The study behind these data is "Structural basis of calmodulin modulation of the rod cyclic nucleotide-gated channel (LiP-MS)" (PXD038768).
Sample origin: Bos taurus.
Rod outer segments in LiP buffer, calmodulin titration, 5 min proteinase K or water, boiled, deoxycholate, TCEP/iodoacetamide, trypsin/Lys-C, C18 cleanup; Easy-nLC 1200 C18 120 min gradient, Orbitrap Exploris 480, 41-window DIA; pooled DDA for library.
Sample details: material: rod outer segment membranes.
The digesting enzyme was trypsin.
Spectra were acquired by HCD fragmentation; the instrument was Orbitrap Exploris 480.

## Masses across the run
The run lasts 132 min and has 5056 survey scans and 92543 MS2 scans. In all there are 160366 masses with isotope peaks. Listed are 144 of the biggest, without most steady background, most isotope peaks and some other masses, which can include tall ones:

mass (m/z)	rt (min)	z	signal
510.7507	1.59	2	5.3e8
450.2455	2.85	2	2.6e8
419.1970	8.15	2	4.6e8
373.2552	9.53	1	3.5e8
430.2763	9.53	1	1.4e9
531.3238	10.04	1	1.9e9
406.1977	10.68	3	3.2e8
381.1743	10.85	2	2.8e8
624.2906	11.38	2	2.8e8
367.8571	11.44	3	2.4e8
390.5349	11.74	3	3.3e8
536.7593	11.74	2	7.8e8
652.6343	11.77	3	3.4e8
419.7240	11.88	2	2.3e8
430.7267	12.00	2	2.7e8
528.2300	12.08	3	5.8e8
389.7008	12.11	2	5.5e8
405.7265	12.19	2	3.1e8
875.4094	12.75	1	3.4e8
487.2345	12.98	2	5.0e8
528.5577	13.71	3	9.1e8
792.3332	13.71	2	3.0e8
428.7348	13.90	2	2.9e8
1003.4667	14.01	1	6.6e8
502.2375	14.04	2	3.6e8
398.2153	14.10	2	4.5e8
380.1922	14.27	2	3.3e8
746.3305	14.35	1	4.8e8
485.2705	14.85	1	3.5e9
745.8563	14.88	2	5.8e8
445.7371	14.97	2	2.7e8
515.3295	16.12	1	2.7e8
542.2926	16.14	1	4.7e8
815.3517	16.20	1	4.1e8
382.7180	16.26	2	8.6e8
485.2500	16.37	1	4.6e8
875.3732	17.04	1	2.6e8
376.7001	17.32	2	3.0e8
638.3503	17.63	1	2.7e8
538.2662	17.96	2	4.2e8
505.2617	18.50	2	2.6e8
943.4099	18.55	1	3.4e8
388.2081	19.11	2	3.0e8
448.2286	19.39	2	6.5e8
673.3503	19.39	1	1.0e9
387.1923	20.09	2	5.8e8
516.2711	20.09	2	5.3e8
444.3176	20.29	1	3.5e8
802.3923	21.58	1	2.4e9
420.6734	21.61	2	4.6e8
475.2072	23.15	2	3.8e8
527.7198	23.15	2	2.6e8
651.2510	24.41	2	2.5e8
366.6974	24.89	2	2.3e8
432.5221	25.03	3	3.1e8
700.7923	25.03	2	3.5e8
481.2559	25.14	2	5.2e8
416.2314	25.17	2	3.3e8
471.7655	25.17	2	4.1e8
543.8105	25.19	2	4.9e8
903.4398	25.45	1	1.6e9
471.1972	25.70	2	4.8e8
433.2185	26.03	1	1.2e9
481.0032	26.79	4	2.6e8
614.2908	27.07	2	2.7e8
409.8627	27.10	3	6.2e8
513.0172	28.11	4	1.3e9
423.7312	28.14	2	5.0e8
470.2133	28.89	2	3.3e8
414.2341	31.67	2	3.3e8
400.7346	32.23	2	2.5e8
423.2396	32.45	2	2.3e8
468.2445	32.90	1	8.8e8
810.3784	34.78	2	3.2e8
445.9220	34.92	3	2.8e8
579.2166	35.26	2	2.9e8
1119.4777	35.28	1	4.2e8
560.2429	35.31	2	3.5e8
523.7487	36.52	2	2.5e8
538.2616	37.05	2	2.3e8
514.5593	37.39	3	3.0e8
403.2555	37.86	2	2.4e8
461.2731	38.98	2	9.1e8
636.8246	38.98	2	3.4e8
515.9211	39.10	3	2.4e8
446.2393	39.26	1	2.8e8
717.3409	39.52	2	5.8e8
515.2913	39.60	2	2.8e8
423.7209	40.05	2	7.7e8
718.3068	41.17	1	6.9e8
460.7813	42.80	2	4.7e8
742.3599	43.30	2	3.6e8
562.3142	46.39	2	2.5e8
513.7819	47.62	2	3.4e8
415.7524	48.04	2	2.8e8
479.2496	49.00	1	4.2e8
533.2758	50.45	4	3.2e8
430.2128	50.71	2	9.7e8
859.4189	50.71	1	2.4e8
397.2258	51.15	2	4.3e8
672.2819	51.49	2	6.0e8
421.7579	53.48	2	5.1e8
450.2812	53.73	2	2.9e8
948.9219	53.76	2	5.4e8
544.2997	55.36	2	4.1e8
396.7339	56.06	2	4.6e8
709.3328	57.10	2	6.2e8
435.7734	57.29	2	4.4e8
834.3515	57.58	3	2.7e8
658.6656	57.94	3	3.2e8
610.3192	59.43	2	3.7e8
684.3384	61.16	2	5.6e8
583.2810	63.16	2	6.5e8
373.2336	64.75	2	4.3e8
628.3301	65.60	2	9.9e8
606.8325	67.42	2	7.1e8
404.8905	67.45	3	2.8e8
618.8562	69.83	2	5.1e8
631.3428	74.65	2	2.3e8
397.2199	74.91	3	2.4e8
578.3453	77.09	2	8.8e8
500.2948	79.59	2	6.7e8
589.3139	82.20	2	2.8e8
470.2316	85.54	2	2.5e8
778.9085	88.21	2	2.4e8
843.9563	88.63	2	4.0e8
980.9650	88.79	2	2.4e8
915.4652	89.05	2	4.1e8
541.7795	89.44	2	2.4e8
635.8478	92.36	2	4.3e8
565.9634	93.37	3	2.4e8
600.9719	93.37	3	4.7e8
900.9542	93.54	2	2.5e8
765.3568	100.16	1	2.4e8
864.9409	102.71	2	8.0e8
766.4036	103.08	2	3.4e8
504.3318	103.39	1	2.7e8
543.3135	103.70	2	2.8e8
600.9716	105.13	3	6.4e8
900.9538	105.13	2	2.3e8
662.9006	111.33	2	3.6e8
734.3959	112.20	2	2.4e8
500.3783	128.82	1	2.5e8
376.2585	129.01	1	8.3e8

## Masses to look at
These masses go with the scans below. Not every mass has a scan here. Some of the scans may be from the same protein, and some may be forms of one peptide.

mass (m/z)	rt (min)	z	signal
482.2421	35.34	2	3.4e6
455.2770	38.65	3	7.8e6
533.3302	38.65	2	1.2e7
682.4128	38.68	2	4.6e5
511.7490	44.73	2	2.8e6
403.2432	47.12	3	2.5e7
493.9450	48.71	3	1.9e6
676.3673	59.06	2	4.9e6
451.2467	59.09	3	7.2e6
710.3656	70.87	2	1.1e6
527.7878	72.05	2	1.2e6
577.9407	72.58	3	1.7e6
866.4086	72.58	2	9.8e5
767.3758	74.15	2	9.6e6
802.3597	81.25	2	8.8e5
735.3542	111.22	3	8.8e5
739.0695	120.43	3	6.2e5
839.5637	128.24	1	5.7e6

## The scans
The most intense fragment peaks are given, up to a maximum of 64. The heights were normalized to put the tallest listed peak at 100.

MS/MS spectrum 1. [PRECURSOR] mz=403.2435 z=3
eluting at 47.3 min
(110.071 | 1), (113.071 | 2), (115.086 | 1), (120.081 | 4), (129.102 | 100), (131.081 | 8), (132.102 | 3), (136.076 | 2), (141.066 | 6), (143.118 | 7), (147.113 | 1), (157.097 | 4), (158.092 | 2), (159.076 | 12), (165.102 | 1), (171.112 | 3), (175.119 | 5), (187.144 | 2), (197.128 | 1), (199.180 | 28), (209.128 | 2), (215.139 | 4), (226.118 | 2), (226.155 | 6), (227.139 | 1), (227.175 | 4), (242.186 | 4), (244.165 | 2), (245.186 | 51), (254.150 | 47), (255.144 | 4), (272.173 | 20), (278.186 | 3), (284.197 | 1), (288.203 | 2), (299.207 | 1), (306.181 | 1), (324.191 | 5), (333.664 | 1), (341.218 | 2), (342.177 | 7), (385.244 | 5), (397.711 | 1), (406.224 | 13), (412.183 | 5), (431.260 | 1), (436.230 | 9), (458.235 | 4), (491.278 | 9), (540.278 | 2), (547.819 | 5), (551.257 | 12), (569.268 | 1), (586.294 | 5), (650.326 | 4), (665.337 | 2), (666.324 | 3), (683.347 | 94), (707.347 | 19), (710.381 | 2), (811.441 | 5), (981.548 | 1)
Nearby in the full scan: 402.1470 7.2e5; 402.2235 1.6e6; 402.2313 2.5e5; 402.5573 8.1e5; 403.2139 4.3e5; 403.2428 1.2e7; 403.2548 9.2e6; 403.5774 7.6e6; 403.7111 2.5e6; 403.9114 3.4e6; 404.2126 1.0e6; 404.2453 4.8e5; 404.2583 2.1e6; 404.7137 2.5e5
Ions assigned:
y1-NH3: 158.092
y1: 175.119
a2: 199.180
b2: 227.175
y2-NH3: 255.144
y2: 272.173
b3: 284.197
GLK internal: 299.207
y6-NH3^2+: 333.664
y6^2+: 342.177
y7-NH3^2+: 397.711
y7^2+: 406.224
PQGE internal: 412.183
y4: 458.235
y9^2+: 491.278
y10^2+: 547.819
y5-NH3: 569.268
y5: 586.294
y6-H2O: 665.337
y6-NH3: 666.324
y6: 683.347
y7: 811.441
y9: 981.548
Suggested sequence: IIGLKPQGEPR
Assignment confidence: 0.99
From: Sodium/potassium-transporting ATPase subunit beta-3 (ATP1B3, Q3T0C6)

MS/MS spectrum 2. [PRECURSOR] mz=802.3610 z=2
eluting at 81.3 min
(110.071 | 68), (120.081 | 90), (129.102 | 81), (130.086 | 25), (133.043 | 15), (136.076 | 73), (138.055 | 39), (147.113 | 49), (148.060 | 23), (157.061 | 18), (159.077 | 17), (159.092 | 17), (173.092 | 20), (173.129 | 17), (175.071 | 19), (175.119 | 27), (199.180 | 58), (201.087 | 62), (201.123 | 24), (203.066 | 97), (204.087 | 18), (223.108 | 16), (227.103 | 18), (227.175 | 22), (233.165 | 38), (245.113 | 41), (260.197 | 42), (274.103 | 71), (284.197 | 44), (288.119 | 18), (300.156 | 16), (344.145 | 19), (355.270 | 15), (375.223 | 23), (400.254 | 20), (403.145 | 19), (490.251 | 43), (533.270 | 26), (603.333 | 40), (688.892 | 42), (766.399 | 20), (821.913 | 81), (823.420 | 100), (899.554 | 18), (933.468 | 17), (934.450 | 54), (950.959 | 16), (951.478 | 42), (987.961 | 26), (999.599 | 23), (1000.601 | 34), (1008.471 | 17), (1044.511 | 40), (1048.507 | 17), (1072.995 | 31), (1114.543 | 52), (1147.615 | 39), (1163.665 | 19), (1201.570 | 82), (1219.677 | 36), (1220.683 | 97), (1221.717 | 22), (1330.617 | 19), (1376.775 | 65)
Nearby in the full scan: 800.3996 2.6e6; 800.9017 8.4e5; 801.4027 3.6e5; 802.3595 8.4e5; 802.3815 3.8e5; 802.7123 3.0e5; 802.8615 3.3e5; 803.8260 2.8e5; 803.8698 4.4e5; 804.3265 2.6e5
Ions assigned:
y1-H2O: 129.102
y1-NH3: 130.086
immonium Y: 136.076
y1: 147.113
a2: 175.071
b2: 203.066
y2: 260.197
b3: 274.103
AES internal: 288.119
IDD internal: 344.145
y3: 375.223
b4: 403.145
y4: 490.251
y5: 603.333
y6: 766.399
y7: 823.420
y8-H2O: 933.468
y8-NH3: 934.450
y8: 951.478
y9: 1114.543
y10: 1201.570
y11: 1330.617
Suggested sequence: SDAESYQGYIDDLK
Assignment confidence: 0.99
From: Sodium/potassium-transporting ATPase subunit beta-3 (ATP1B3, Q3T0C6)

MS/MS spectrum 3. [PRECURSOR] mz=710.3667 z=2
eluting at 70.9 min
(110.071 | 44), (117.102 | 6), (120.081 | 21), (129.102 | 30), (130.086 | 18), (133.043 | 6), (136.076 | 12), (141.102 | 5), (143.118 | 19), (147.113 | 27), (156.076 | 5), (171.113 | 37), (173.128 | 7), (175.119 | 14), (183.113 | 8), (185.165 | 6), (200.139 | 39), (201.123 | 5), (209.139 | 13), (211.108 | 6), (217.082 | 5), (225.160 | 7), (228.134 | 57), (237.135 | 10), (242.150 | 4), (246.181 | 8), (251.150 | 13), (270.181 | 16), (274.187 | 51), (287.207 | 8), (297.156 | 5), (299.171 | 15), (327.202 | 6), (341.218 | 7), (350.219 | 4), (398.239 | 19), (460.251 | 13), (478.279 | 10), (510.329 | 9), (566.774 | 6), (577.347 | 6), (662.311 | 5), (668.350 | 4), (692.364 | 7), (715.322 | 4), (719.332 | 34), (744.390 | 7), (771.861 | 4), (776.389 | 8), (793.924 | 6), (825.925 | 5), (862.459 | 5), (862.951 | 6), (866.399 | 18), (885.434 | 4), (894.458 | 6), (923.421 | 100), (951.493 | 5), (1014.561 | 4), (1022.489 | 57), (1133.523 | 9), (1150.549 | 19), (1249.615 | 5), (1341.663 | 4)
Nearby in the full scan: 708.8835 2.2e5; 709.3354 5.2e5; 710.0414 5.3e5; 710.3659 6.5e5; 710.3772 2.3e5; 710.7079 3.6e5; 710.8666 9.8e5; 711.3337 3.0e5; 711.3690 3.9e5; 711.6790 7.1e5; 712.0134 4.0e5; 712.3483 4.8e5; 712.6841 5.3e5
Ions assigned:
immonium F: 120.081
a2: 143.118
b2: 171.113
y1: 175.119
VQ-CO internal: 200.139
VQ internal: 228.134
b3: 270.181
y2: 274.187
AVQ internal: 299.171
VQV internal: 327.202
b4: 398.239
y4: 460.251
y11-H2O^2+: 566.774
y6: 662.311
y7: 719.332
y8: 866.399
y9: 923.421
y10: 1022.489
y11-NH3: 1133.523
y11: 1150.549
y12: 1249.615
Suggested sequence: VAVQVGFGSDADVR
Assignment confidence: 0.99
From: Sodium/potassium-transporting ATPase subunit beta-3 (ATP1B3, Q3T0C6)

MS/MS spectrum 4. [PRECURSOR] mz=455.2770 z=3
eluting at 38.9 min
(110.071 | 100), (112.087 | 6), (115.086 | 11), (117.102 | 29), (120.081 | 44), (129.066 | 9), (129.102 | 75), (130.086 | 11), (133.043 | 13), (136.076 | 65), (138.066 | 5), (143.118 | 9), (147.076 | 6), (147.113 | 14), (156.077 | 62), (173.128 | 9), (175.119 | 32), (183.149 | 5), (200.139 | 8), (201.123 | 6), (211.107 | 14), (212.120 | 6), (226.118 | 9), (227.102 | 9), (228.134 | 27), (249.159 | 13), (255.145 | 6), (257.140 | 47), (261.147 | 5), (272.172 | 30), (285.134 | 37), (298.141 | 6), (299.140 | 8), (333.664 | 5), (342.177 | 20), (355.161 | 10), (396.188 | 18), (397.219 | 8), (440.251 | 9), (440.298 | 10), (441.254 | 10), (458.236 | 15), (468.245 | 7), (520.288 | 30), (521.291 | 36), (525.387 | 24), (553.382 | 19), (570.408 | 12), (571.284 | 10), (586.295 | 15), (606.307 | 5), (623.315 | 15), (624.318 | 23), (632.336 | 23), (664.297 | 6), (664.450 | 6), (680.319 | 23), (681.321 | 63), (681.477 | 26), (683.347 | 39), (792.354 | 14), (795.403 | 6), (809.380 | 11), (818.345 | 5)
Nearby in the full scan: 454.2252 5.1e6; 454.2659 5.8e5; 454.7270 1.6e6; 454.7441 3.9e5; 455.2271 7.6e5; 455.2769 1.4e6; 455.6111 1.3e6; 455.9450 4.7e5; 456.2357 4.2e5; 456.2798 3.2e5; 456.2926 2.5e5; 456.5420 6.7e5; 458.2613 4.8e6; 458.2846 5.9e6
Compared with scan 1, the neutral mass is about 156.10 Da heavier. Shared peaks include scan 1's y1, y2, y4, y5, y6 and y6^2+. Moved by the same mass: that scan's b3 to 440.298 (b4 here).
Ions assigned:
immonium R-NH3: 112.087
y1: 175.119
y2-NH3: 255.145
y2: 272.172
y5-NH3^2+: 285.134
y6-NH3^2+: 333.664
y6^2+: 342.177
y7-H2O^2+: 397.219
b4: 440.298
y4: 458.236
a5: 525.387
b5: 553.382
y5: 586.295
b6-NH3: 664.450
b6: 681.477
y6: 683.347
Suggested sequence: RIIGLKPQGEPR
Assignment confidence: 0.99
From: Sodium/potassium-transporting ATPase subunit beta-3 (ATP1B3, Q3T0C6)

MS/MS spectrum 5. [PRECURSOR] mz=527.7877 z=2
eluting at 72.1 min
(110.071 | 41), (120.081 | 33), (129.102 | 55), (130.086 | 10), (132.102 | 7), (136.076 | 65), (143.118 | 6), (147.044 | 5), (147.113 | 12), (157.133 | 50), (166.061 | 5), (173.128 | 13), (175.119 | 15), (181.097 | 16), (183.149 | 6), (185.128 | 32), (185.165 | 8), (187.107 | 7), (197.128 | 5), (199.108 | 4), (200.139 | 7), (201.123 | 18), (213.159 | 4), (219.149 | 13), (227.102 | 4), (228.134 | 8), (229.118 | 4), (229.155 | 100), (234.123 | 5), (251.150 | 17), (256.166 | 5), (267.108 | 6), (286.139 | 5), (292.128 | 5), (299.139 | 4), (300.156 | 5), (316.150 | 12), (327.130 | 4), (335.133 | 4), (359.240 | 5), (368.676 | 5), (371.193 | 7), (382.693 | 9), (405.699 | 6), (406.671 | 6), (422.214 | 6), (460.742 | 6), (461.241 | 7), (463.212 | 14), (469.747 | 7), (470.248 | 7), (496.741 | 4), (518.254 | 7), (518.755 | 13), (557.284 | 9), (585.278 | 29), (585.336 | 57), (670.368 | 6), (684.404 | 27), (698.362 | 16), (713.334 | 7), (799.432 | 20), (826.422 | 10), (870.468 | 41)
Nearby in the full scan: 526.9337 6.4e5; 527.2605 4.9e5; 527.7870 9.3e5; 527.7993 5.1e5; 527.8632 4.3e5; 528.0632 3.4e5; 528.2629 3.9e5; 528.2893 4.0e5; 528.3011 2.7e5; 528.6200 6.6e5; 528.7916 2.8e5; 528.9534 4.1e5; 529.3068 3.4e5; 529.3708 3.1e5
Ions assigned:
immonium H: 110.071
y1: 132.102
immonium Y: 136.076
y2: 229.155
b2: 251.150
GNY internal: 335.133
b4: 422.214
a5: 557.284
b5: 585.278
a6: 670.368
b6: 698.362
b7: 826.422
Suggested sequence: LHGNYLQPL
Assignment confidence: 0.99
From: Sodium/potassium-transporting ATPase subunit beta-3 (ATP1B3, Q3T0C6)

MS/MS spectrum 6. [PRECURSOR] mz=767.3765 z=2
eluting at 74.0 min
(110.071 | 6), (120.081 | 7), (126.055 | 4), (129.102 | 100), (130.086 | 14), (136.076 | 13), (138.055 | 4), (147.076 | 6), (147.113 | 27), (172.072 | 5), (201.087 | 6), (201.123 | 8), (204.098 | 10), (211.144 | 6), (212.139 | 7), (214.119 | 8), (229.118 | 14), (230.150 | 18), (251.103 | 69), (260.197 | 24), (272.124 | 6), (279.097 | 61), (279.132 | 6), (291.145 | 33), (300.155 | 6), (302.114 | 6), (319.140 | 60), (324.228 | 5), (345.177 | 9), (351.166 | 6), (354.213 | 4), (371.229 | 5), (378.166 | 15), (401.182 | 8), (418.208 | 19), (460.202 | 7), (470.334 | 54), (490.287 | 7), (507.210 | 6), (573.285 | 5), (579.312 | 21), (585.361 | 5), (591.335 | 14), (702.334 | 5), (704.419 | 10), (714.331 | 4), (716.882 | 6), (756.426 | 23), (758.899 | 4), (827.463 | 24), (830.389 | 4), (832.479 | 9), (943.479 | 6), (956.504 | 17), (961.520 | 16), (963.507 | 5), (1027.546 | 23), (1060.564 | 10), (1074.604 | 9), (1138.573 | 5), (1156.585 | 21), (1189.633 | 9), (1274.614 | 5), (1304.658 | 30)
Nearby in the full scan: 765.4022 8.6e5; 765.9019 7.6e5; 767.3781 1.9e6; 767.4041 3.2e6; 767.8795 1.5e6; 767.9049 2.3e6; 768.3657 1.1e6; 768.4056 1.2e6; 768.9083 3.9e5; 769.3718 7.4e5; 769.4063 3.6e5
Ions assigned:
y1-H2O: 129.102
y1-NH3: 130.086
immonium Y: 136.076
y1: 147.113
GN internal: 172.072
EA internal: 201.087
VE-CO internal: 201.123
PL internal: 211.144
VE internal: 229.118
a2: 251.103
y2: 260.197
AEA internal: 272.124
b2: 279.097
VEA internal: 300.155
PLL internal: 324.228
b3: 378.166
y4: 470.334
b4: 507.210
y5: 585.361
y7: 756.426
y8: 827.463
y9: 956.504
y10: 1027.546
y11-H2O: 1138.573
y11: 1156.585
Suggested sequence: DYVEAEAGNDPLLK
Assignment confidence: 0.99
From: Guanine nucleotide-binding protein G(I)/G(S)/G(O) subunit gamma-T2 (GNGT2, P50154)
Likely interfering peptide: TKDDLEQLTTEIK, charge 2, m/z 767.40; its peaks: b2 230.150, b3 345.177, b4 460.202, y4 490.287, b5 573.285, y5 591.335, b6 702.334, y6 704.419, b7 830.389, y7 832.479, b8 943.479, y8 961.520, y9 1074.604, y10 1189.633, b11 1274.614, y11 1304.658

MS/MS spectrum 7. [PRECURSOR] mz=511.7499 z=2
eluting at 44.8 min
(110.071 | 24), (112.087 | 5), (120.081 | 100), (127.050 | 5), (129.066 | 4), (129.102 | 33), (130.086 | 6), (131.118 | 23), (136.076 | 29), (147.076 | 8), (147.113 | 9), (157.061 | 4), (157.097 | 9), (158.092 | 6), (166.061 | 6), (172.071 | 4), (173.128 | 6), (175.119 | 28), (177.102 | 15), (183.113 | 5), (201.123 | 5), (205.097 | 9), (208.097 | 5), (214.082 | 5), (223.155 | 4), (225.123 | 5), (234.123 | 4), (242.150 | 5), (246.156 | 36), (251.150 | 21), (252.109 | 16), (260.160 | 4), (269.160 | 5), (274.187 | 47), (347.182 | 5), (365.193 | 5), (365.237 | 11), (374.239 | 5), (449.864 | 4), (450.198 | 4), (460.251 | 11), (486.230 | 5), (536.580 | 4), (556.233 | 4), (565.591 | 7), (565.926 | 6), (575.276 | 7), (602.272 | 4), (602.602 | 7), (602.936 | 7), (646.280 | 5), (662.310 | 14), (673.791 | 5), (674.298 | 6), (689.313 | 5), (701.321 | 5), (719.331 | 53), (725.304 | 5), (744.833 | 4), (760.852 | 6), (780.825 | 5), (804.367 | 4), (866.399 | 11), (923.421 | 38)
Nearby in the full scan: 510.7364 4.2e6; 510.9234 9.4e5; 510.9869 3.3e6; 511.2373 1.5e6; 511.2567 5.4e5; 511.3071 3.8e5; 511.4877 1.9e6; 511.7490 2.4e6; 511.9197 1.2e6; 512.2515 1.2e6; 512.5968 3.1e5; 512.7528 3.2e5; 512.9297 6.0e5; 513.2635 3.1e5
Relative to scan 3, this peptide measures about 397.23 Da lighter. Shared peaks include scan 3's y1, y2, y4, y6, y7, y8 and y9.
Ions assigned:
immonium R-NH3: 112.087
immonium F: 120.081
a2: 129.102
b2: 157.097
y1-NH3: 158.092
y1: 175.119
GF-CO internal: 177.102
GF internal: 205.097
y2: 274.187
y4: 460.251
y5: 575.276
y6: 662.310
y7-H2O: 701.321
y7: 719.331
y8: 866.399
y9: 923.421
Suggested sequence: VGFGSDADVR
Assignment confidence: 0.99
From: Sodium/potassium-transporting ATPase subunit beta-3 (ATP1B3, Q3T0C6)

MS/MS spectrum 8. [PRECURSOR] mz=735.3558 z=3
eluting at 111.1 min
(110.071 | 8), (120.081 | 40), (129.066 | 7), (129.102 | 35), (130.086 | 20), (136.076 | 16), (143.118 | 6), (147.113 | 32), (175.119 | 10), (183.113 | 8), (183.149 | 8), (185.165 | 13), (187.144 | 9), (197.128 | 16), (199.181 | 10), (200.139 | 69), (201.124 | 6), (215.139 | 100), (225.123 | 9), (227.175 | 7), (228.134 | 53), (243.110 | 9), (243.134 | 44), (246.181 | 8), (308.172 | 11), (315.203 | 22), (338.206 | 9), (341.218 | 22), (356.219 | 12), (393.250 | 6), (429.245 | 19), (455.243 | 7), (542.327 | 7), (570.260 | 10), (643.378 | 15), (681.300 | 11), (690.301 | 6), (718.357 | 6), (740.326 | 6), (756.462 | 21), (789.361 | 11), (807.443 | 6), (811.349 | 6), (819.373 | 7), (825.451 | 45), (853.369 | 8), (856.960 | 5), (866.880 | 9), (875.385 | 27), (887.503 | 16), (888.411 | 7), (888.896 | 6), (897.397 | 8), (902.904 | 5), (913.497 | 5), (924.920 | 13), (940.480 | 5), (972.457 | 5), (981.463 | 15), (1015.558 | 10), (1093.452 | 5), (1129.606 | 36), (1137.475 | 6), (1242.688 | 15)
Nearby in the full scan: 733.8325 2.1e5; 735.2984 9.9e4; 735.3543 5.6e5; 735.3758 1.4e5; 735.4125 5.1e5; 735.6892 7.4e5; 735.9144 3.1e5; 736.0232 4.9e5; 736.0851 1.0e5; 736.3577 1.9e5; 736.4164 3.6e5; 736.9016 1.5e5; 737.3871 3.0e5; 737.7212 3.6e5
Ions assigned:
immonium F: 120.081
y1-H2O: 129.102
y1-NH3: 130.086
immonium Y: 136.076
y1: 147.113
TV-H2O internal: 183.113
y3^2+: 197.128
IL-CO internal: 199.181
TV internal: 201.124
a2: 215.139
b2-H2O: 225.123
IL internal: 227.175
b2: 243.134
y2: 246.181
b3-H2O: 338.206
b3: 356.219
y3: 393.250
y14^2+: 789.361
y7-H2O: 807.443
y7: 825.451
y16-NH3^2+: 866.880
y16^2+: 875.385
y17^2+: 924.920
y8: 940.480
y18-H2O^2+: 972.457
y18^2+: 981.463
y9: 1093.452
Suggested sequence: EILVGDVGQTVDDPYATFVK with a potassium ion in place of a proton (+37.956 Da) (unlocalised)
Assignment confidence: 0.90
From: Cofilin-1 (CFL1, Q5E9F7)

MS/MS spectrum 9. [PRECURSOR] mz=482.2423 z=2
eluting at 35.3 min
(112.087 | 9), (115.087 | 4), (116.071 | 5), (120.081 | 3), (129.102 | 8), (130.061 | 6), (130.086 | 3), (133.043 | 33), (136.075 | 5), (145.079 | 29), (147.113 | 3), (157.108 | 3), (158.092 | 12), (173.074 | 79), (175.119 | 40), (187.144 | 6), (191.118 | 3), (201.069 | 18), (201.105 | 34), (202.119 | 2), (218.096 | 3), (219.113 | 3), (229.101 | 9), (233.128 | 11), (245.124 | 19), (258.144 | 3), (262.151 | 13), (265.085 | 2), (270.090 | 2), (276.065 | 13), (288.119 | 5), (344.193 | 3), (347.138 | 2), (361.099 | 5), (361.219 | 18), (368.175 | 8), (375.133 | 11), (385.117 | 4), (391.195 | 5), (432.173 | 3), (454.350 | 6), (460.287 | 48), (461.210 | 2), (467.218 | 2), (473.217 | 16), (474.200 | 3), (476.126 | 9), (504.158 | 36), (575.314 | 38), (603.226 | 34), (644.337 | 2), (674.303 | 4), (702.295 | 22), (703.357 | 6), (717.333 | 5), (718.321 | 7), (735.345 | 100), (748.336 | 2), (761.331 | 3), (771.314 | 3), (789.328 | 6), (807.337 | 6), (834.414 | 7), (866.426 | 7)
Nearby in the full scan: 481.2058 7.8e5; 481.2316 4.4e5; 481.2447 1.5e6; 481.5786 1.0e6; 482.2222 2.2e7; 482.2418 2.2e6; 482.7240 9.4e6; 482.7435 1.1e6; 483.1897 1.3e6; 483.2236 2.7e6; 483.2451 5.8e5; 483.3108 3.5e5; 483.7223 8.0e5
Ions assigned:
y1-H2O: 129.102
y1-NH3: 130.086
immonium Y: 136.075
y1: 147.113
a2: 233.128
y2-NH3: 258.144
y6: 703.357
y7: 866.426
Suggested sequence: PYGLEEQK
Assignment confidence: 0.45
From: Sodium/potassium-transporting ATPase subunit beta-3 (ATP1B3, Q3T0C6), if the peptide is right

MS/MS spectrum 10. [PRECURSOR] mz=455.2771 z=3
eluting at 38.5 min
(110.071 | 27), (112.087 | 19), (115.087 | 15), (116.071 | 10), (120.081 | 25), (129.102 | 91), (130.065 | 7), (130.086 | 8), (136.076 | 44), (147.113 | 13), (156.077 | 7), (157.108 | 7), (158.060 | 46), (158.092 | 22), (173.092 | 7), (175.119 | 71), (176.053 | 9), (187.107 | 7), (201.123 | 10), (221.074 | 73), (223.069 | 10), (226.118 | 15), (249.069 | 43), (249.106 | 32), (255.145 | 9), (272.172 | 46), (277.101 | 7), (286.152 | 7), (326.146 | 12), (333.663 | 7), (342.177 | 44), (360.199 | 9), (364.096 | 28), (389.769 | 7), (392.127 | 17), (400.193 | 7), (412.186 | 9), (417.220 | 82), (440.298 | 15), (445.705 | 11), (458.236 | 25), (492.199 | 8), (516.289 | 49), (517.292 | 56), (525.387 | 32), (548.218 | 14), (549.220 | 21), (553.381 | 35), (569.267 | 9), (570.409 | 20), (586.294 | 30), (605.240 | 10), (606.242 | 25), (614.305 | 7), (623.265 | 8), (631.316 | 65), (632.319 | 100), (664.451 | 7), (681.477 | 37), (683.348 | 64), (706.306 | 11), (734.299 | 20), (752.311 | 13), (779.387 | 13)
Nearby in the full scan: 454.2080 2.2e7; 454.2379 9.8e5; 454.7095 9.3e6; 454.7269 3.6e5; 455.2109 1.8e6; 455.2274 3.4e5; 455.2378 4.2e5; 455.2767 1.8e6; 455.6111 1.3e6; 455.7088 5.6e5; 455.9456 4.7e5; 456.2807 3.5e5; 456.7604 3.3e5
The same precursor as scan 4 and at about the same time. Recurring here: that scan's b5, b6, y1, y2, y4, y5, y6 and y6^2+.
Ions assigned:
immonium R-NH3: 112.087
y1-H2O: 157.108
y1-NH3: 158.092
y1: 175.119
y2-NH3: 255.145
y2: 272.172
y6-NH3^2+: 333.663
y6^2+: 342.177
b7^2+: 389.769
PQGE internal: 412.186
b4: 440.298
y4: 458.236
a5: 525.387
b5: 553.381
y5-NH3: 569.267
y5: 586.294
b6-NH3: 664.451
b6: 681.477
y6: 683.348
Suggested sequence: RIIGLKPQGEPR
Assignment confidence: 0.99
From: Sodium/potassium-transporting ATPase subunit beta-3 (ATP1B3, Q3T0C6)

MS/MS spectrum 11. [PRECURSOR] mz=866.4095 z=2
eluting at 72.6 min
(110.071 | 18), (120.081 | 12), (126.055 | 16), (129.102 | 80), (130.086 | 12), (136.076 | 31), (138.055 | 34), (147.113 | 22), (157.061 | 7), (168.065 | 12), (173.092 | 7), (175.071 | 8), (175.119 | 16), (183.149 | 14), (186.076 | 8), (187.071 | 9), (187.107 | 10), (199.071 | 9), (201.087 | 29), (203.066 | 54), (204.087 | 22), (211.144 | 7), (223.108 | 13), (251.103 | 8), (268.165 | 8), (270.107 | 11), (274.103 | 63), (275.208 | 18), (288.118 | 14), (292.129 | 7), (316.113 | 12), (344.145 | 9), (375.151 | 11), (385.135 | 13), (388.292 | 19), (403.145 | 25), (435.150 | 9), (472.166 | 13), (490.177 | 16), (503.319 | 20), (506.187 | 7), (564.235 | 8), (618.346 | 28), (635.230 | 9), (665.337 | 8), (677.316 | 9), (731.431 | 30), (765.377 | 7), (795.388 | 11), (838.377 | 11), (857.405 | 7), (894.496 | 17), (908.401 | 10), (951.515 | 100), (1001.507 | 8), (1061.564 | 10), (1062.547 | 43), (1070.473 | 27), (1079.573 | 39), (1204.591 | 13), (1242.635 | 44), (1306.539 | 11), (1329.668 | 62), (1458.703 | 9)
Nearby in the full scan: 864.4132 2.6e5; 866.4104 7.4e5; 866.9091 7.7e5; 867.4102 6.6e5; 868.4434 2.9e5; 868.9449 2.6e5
Relative to scan 2, the neutral mass is about 128.10 Da heavier. The peaks in common include that scan's b2, b3, b4 and y1. Shifted by that mass: that scan's y2 to 388.292 (y3 here), y3 to 503.319 (y4 here), y4 to 618.346 (y5 here), y5 to 731.431 (y6 here), y6 to 894.496 (y7 here).
Ions assigned:
y1-H2O: 129.102
y1-NH3: 130.086
immonium Y: 136.076
y1: 147.113
AE-CO internal: 173.092
a2: 175.071
DA internal: 187.071
AE internal: 201.087
b2: 203.066
SY-CO internal: 223.108
SY internal: 251.103
AES-H2O internal: 270.107
b3: 274.103
y2: 275.208
AES internal: 288.118
YQ internal: 292.129
DAE internal: 316.113
IDD internal: 344.145
a4: 375.151
b4-H2O: 385.135
y3: 388.292
b4: 403.145
b5-H2O: 472.166
b5: 490.177
y4: 503.319
y5: 618.346
b6-H2O: 635.230
y11^2+: 665.337
y6: 731.431
y13^2+: 765.377
precursor-H2O^2+: 857.405
y7: 894.496
y8: 951.515
y9-H2O: 1061.564
y9-NH3: 1062.547
y9: 1079.573
y10: 1242.635
y11: 1329.668
y12: 1458.703
Suggested sequence: SDAESYQGYIDDLKK
Assignment confidence: 0.99
From: Sodium/potassium-transporting ATPase subunit beta-3 (ATP1B3, Q3T0C6)

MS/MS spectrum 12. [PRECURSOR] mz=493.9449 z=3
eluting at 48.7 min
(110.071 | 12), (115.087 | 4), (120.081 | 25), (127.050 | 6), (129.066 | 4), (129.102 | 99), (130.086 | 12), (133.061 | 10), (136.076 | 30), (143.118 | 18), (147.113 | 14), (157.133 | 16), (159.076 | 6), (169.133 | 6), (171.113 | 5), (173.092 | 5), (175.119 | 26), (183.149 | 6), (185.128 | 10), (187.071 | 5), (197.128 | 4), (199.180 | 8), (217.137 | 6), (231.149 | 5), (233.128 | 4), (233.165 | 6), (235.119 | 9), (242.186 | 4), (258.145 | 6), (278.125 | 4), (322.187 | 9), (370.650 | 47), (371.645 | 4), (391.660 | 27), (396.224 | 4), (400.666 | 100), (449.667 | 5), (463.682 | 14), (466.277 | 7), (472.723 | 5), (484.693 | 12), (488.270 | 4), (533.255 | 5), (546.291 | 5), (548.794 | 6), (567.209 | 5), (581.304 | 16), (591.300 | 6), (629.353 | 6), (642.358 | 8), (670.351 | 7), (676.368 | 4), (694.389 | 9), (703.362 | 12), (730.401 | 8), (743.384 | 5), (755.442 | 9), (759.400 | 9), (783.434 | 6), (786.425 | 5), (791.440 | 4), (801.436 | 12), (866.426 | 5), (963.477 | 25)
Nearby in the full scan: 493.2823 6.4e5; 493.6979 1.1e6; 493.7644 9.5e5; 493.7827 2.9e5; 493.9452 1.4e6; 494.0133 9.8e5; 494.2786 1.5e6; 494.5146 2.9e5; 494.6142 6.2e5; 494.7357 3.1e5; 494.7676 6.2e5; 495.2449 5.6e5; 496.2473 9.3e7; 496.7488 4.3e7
Ions assigned:
immonium F: 120.081
y1-H2O: 129.102
y1-NH3: 130.086
immonium Y: 136.076
y1: 147.113
y2-NH3: 258.145
precursor-NH3^3+: 488.270
y4: 533.255
y9^2+: 546.291
y11^2+: 676.368
y6: 703.362
y7: 866.426
y8: 963.477
Suggested sequence: KFLKPYGLEEQK
Assignment confidence: 0.99
From: Sodium/potassium-transporting ATPase subunit beta-3 (ATP1B3, Q3T0C6)

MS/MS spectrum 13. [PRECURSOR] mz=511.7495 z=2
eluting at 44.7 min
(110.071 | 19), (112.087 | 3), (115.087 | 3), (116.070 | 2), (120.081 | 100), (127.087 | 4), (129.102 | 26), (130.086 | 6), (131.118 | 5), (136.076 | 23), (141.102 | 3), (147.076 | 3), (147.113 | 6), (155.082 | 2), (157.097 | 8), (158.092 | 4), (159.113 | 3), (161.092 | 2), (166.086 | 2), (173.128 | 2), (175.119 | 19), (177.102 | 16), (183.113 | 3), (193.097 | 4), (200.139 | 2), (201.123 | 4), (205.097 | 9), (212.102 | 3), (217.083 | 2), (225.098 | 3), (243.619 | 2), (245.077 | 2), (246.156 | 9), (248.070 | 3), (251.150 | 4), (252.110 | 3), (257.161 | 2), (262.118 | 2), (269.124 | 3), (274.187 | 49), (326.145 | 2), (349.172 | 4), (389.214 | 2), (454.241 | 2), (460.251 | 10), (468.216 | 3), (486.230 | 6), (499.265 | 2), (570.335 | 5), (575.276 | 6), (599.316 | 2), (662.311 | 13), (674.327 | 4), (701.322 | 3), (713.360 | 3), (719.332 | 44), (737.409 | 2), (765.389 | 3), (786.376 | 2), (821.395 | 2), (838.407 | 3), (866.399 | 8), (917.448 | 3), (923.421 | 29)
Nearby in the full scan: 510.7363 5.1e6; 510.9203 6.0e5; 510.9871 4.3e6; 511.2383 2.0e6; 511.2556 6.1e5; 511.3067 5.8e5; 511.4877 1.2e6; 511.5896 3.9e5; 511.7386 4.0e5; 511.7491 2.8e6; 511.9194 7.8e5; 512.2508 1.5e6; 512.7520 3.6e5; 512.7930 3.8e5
Same precursor as scan 7 and at about the same time. Recurring here: that scan's y1, y2, y4, y5, y6, y7, y8 and y9.
Ions assigned:
immonium R-NH3: 112.087
immonium F: 120.081
a2: 129.102
b2: 157.097
y1-NH3: 158.092
y1: 175.119
GF-CO internal: 177.102
GF internal: 205.097
y2-NH3: 257.161
GFG internal: 262.118
y2: 274.187
y3: 389.214
y4: 460.251
y5: 575.276
y6: 662.311
y7-H2O: 701.322
y7: 719.332
y8: 866.399
y9: 923.421
Suggested sequence: VGFGSDADVR
Assignment confidence: 0.99
From: Sodium/potassium-transporting ATPase subunit beta-3 (ATP1B3, Q3T0C6)

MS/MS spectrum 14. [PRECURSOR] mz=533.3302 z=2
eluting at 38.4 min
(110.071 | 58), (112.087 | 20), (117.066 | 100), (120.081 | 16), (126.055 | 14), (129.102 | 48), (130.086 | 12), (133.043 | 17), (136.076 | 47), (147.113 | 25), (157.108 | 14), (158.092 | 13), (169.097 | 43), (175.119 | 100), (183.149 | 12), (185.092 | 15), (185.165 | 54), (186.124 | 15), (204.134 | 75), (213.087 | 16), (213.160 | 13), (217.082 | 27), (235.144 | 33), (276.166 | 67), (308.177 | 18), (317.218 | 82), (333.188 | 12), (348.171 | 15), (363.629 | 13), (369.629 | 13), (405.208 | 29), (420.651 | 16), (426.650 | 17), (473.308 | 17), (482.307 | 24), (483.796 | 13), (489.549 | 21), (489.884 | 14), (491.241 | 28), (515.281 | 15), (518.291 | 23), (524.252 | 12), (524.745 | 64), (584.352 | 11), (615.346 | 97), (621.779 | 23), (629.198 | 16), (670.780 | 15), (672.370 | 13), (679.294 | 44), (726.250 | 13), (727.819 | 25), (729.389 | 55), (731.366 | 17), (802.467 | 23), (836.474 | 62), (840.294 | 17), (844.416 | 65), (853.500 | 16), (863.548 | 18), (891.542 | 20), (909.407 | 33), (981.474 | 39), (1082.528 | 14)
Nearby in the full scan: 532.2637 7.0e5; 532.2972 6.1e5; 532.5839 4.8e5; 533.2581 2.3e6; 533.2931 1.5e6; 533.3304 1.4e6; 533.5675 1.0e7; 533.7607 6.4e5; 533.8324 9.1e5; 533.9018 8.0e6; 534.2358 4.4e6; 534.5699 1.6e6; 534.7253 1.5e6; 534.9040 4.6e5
Ions assigned: -
Suggested sequence: no reliable match

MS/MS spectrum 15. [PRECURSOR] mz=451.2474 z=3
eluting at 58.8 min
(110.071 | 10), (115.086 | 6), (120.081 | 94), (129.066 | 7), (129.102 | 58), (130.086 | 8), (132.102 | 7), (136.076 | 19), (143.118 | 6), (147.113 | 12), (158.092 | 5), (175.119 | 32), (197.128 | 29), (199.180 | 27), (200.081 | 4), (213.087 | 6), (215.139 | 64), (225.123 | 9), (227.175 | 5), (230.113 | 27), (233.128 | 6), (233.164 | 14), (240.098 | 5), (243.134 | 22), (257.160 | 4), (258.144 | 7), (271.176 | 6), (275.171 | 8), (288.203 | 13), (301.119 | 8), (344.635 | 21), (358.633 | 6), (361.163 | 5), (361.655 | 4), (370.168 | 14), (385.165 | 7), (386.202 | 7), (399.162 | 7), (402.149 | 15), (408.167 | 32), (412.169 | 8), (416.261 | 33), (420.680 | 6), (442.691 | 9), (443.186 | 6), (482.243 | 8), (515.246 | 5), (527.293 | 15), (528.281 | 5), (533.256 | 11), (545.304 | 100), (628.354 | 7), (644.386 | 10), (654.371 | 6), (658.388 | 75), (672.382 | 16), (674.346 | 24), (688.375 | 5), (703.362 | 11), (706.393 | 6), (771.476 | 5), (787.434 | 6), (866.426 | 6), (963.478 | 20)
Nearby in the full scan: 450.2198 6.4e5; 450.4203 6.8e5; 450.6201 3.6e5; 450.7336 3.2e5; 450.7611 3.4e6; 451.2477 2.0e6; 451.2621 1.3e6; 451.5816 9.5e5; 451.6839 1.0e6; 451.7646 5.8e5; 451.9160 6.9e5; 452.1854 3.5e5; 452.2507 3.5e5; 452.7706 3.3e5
Compared with scan 12, the neutral mass is about 128.09 Da lighter. Recurring here: scan 12's y1, y4, y6, y7 and y8. Moved by the same mass, divided by the ion's charge: scan 12's y9^2+ to 482.243 (y8^2+ here).
Ions assigned:
immonium F: 120.081
y1-H2O: 129.102
y1-NH3: 130.086
immonium Y: 136.076
y1: 147.113
a2: 233.164
y2-H2O: 257.160
y2-NH3: 258.144
y2: 275.171
y3-H2O: 386.202
y8^2+: 482.243
y4-H2O: 515.246
y4: 533.256
b6-H2O: 688.375
y6: 703.362
b6: 706.393
y7: 866.426
y8: 963.478
Suggested sequence: FLKPYGLEEQK
Assignment confidence: 0.99
From: Sodium/potassium-transporting ATPase subunit beta-3 (ATP1B3, Q3T0C6)

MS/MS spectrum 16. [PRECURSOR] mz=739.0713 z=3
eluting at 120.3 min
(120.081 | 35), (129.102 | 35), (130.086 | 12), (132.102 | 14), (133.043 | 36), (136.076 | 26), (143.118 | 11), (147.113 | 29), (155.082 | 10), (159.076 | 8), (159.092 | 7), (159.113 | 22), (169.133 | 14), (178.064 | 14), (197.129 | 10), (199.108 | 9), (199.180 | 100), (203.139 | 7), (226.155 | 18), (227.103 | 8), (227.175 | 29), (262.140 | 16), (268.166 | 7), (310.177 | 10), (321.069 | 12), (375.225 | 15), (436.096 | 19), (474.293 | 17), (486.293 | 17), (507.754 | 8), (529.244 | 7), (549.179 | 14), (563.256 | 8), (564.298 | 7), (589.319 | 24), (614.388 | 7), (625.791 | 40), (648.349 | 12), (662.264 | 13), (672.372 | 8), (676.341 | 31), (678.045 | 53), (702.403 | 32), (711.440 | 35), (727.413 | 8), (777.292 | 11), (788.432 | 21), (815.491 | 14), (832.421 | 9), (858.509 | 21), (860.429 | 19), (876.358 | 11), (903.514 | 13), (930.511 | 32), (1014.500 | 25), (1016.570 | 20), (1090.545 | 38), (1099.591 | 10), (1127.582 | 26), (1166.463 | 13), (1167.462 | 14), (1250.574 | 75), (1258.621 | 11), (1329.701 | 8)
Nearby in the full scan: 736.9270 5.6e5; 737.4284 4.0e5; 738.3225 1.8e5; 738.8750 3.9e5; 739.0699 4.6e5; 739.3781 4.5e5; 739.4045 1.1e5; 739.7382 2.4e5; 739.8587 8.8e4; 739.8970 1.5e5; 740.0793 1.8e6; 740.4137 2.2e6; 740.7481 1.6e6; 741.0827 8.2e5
Ions assigned:
immonium F: 120.081
y1: 132.102
immonium Y: 136.076
y2: 203.139
PGL internal: 268.166
y5: 486.293
b9^2+: 507.754
b4: 563.256
b10^2+: 564.298
y6: 614.388
a5: 648.349
b5: 676.341
y7: 711.440
y8: 858.509
b7: 860.429
b9: 1014.500
a10: 1099.591
b10: 1127.582
b11: 1258.621
Suggested sequence: YRDQIPSPGLMVFPKPVSAL
Assignment confidence: 0.99
From: Sodium/potassium-transporting ATPase subunit beta-3 (ATP1B3, Q3T0C6)

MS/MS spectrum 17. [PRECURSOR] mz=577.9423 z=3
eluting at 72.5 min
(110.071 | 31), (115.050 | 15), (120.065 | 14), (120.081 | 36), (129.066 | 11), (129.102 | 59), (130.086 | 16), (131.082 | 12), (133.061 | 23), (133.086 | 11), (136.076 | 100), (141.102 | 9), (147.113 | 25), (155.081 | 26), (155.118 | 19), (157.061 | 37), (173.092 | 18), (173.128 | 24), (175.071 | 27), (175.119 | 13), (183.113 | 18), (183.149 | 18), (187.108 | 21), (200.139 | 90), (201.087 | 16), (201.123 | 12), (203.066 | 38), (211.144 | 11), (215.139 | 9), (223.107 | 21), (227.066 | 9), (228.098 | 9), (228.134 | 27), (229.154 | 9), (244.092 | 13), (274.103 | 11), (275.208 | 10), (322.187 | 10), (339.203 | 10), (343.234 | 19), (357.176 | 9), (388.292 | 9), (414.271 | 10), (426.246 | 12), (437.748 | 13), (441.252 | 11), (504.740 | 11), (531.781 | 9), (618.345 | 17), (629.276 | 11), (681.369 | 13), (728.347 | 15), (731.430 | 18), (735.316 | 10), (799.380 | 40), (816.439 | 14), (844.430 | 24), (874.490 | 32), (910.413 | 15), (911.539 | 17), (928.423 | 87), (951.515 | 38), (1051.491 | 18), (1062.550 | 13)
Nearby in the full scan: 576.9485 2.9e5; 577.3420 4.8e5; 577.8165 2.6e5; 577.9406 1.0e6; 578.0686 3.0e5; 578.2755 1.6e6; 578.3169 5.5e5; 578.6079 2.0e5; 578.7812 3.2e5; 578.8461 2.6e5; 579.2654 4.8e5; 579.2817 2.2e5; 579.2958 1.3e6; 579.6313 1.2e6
The same neutral mass as scan 11, in a different charge state and at about the same time. The peaks in common include scan 11's b2, b3, y1, y2, y3, y5, y6 and y8.
Ions assigned:
y1-H2O: 129.102
y1-NH3: 130.086
immonium Y: 136.076
y1: 147.113
a2: 175.071
b2: 203.066
b3: 274.103
y2: 275.208
y3: 388.292
y9-NH3^2+: 531.781
y5: 618.345
y6: 731.430
y8: 951.515
y9-NH3: 1062.550
Suggested sequence: SDAESYQGYIDDLKK
Assignment confidence: 0.99
From: Sodium/potassium-transporting ATPase subunit beta-3 (ATP1B3, Q3T0C6)

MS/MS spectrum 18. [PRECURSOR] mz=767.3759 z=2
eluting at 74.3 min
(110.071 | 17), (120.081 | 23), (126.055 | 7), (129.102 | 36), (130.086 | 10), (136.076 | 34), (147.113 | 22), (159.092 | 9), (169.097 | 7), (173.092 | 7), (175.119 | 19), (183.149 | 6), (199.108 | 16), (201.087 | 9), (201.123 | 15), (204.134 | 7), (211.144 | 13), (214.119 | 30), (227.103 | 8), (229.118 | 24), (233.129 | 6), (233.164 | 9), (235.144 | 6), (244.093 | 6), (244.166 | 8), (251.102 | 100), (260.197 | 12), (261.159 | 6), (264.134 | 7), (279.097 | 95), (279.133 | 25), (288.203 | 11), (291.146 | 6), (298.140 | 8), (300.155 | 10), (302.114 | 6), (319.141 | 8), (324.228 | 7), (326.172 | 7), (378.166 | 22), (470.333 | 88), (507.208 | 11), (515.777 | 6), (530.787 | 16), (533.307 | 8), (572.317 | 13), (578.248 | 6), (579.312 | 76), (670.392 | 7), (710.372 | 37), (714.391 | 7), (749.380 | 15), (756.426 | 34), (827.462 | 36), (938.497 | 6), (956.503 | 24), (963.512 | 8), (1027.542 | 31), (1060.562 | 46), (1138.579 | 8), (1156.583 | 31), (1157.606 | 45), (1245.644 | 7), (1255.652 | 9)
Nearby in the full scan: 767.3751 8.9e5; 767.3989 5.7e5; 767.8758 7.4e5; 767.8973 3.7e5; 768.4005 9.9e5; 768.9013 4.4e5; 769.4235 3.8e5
The same precursor as scan 6 and at about the same time. The peaks in common include scan 6's y1, y2, y4, y7, y8, y9, y10 and y11.
Ions assigned:
y1-H2O: 129.102
y1-NH3: 130.086
immonium Y: 136.076
y1: 147.113
EA-CO internal: 173.092
PL-CO internal: 183.149
EA internal: 201.087
VE-CO internal: 201.123
PL internal: 211.144
VE internal: 229.118
a2: 251.102
y2: 260.197
b2: 279.097
VEA internal: 300.155
PLL internal: 324.228
DPL internal: 326.172
b3: 378.166
y4: 470.333
b4: 507.208
b5: 578.248
y7: 756.426
y8: 827.462
y9-H2O: 938.497
y9: 956.503
y10: 1027.542
y11-H2O: 1138.579
y11: 1156.583
y12: 1255.652
Suggested sequence: DYVEAEAGNDPLLK
Assignment confidence: 0.99
From: Guanine nucleotide-binding protein G(I)/G(S)/G(O) subunit gamma-T2 (GNGT2, P50154)

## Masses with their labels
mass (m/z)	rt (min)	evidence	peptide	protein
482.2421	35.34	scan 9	PYGLEEQK (only a guess)	ATP1B3, if the peptide is right
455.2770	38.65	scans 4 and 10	RIIGLKPQGEPR	ATP1B3
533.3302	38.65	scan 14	unknown	-
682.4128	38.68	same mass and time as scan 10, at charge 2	RIIGLKPQGEPR	ATP1B3
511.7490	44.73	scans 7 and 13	VGFGSDADVR	ATP1B3
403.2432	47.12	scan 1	IIGLKPQGEPR	ATP1B3
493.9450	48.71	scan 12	KFLKPYGLEEQK	ATP1B3
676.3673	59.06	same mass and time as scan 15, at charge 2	FLKPYGLEEQK	ATP1B3
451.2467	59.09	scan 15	FLKPYGLEEQK	ATP1B3
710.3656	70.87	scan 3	VAVQVGFGSDADVR	ATP1B3
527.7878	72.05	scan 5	LHGNYLQPL	ATP1B3
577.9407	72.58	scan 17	SDAESYQGYIDDLKK	ATP1B3
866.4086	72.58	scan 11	SDAESYQGYIDDLKK	ATP1B3
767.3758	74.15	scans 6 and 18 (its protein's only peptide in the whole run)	DYVEAEAGNDPLLK	GNGT2 (rests on one peptide)
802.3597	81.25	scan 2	SDAESYQGYIDDLK	ATP1B3
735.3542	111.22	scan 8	EILVGDVGQTVDDPYATFVK, carrying a potassium ion in place of a proton (+37.956 Da) at an undetermined site	CFL1
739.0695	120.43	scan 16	YRDQIPSPGLMVFPKPVSAL	ATP1B3
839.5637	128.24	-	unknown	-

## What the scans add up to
- Scans 1, 2, 3, 4, 5, 7, 10, 11, 12, 13, 15, 16 and 17: 10 peptides of Sodium/potassium-transporting ATPase subunit beta-3 (ATP1B3, Q3T0C6). These scans cover residues 72-91, 98-123, 177-188 and 222-244 of its 279 residues. Scan 9 may belong here too.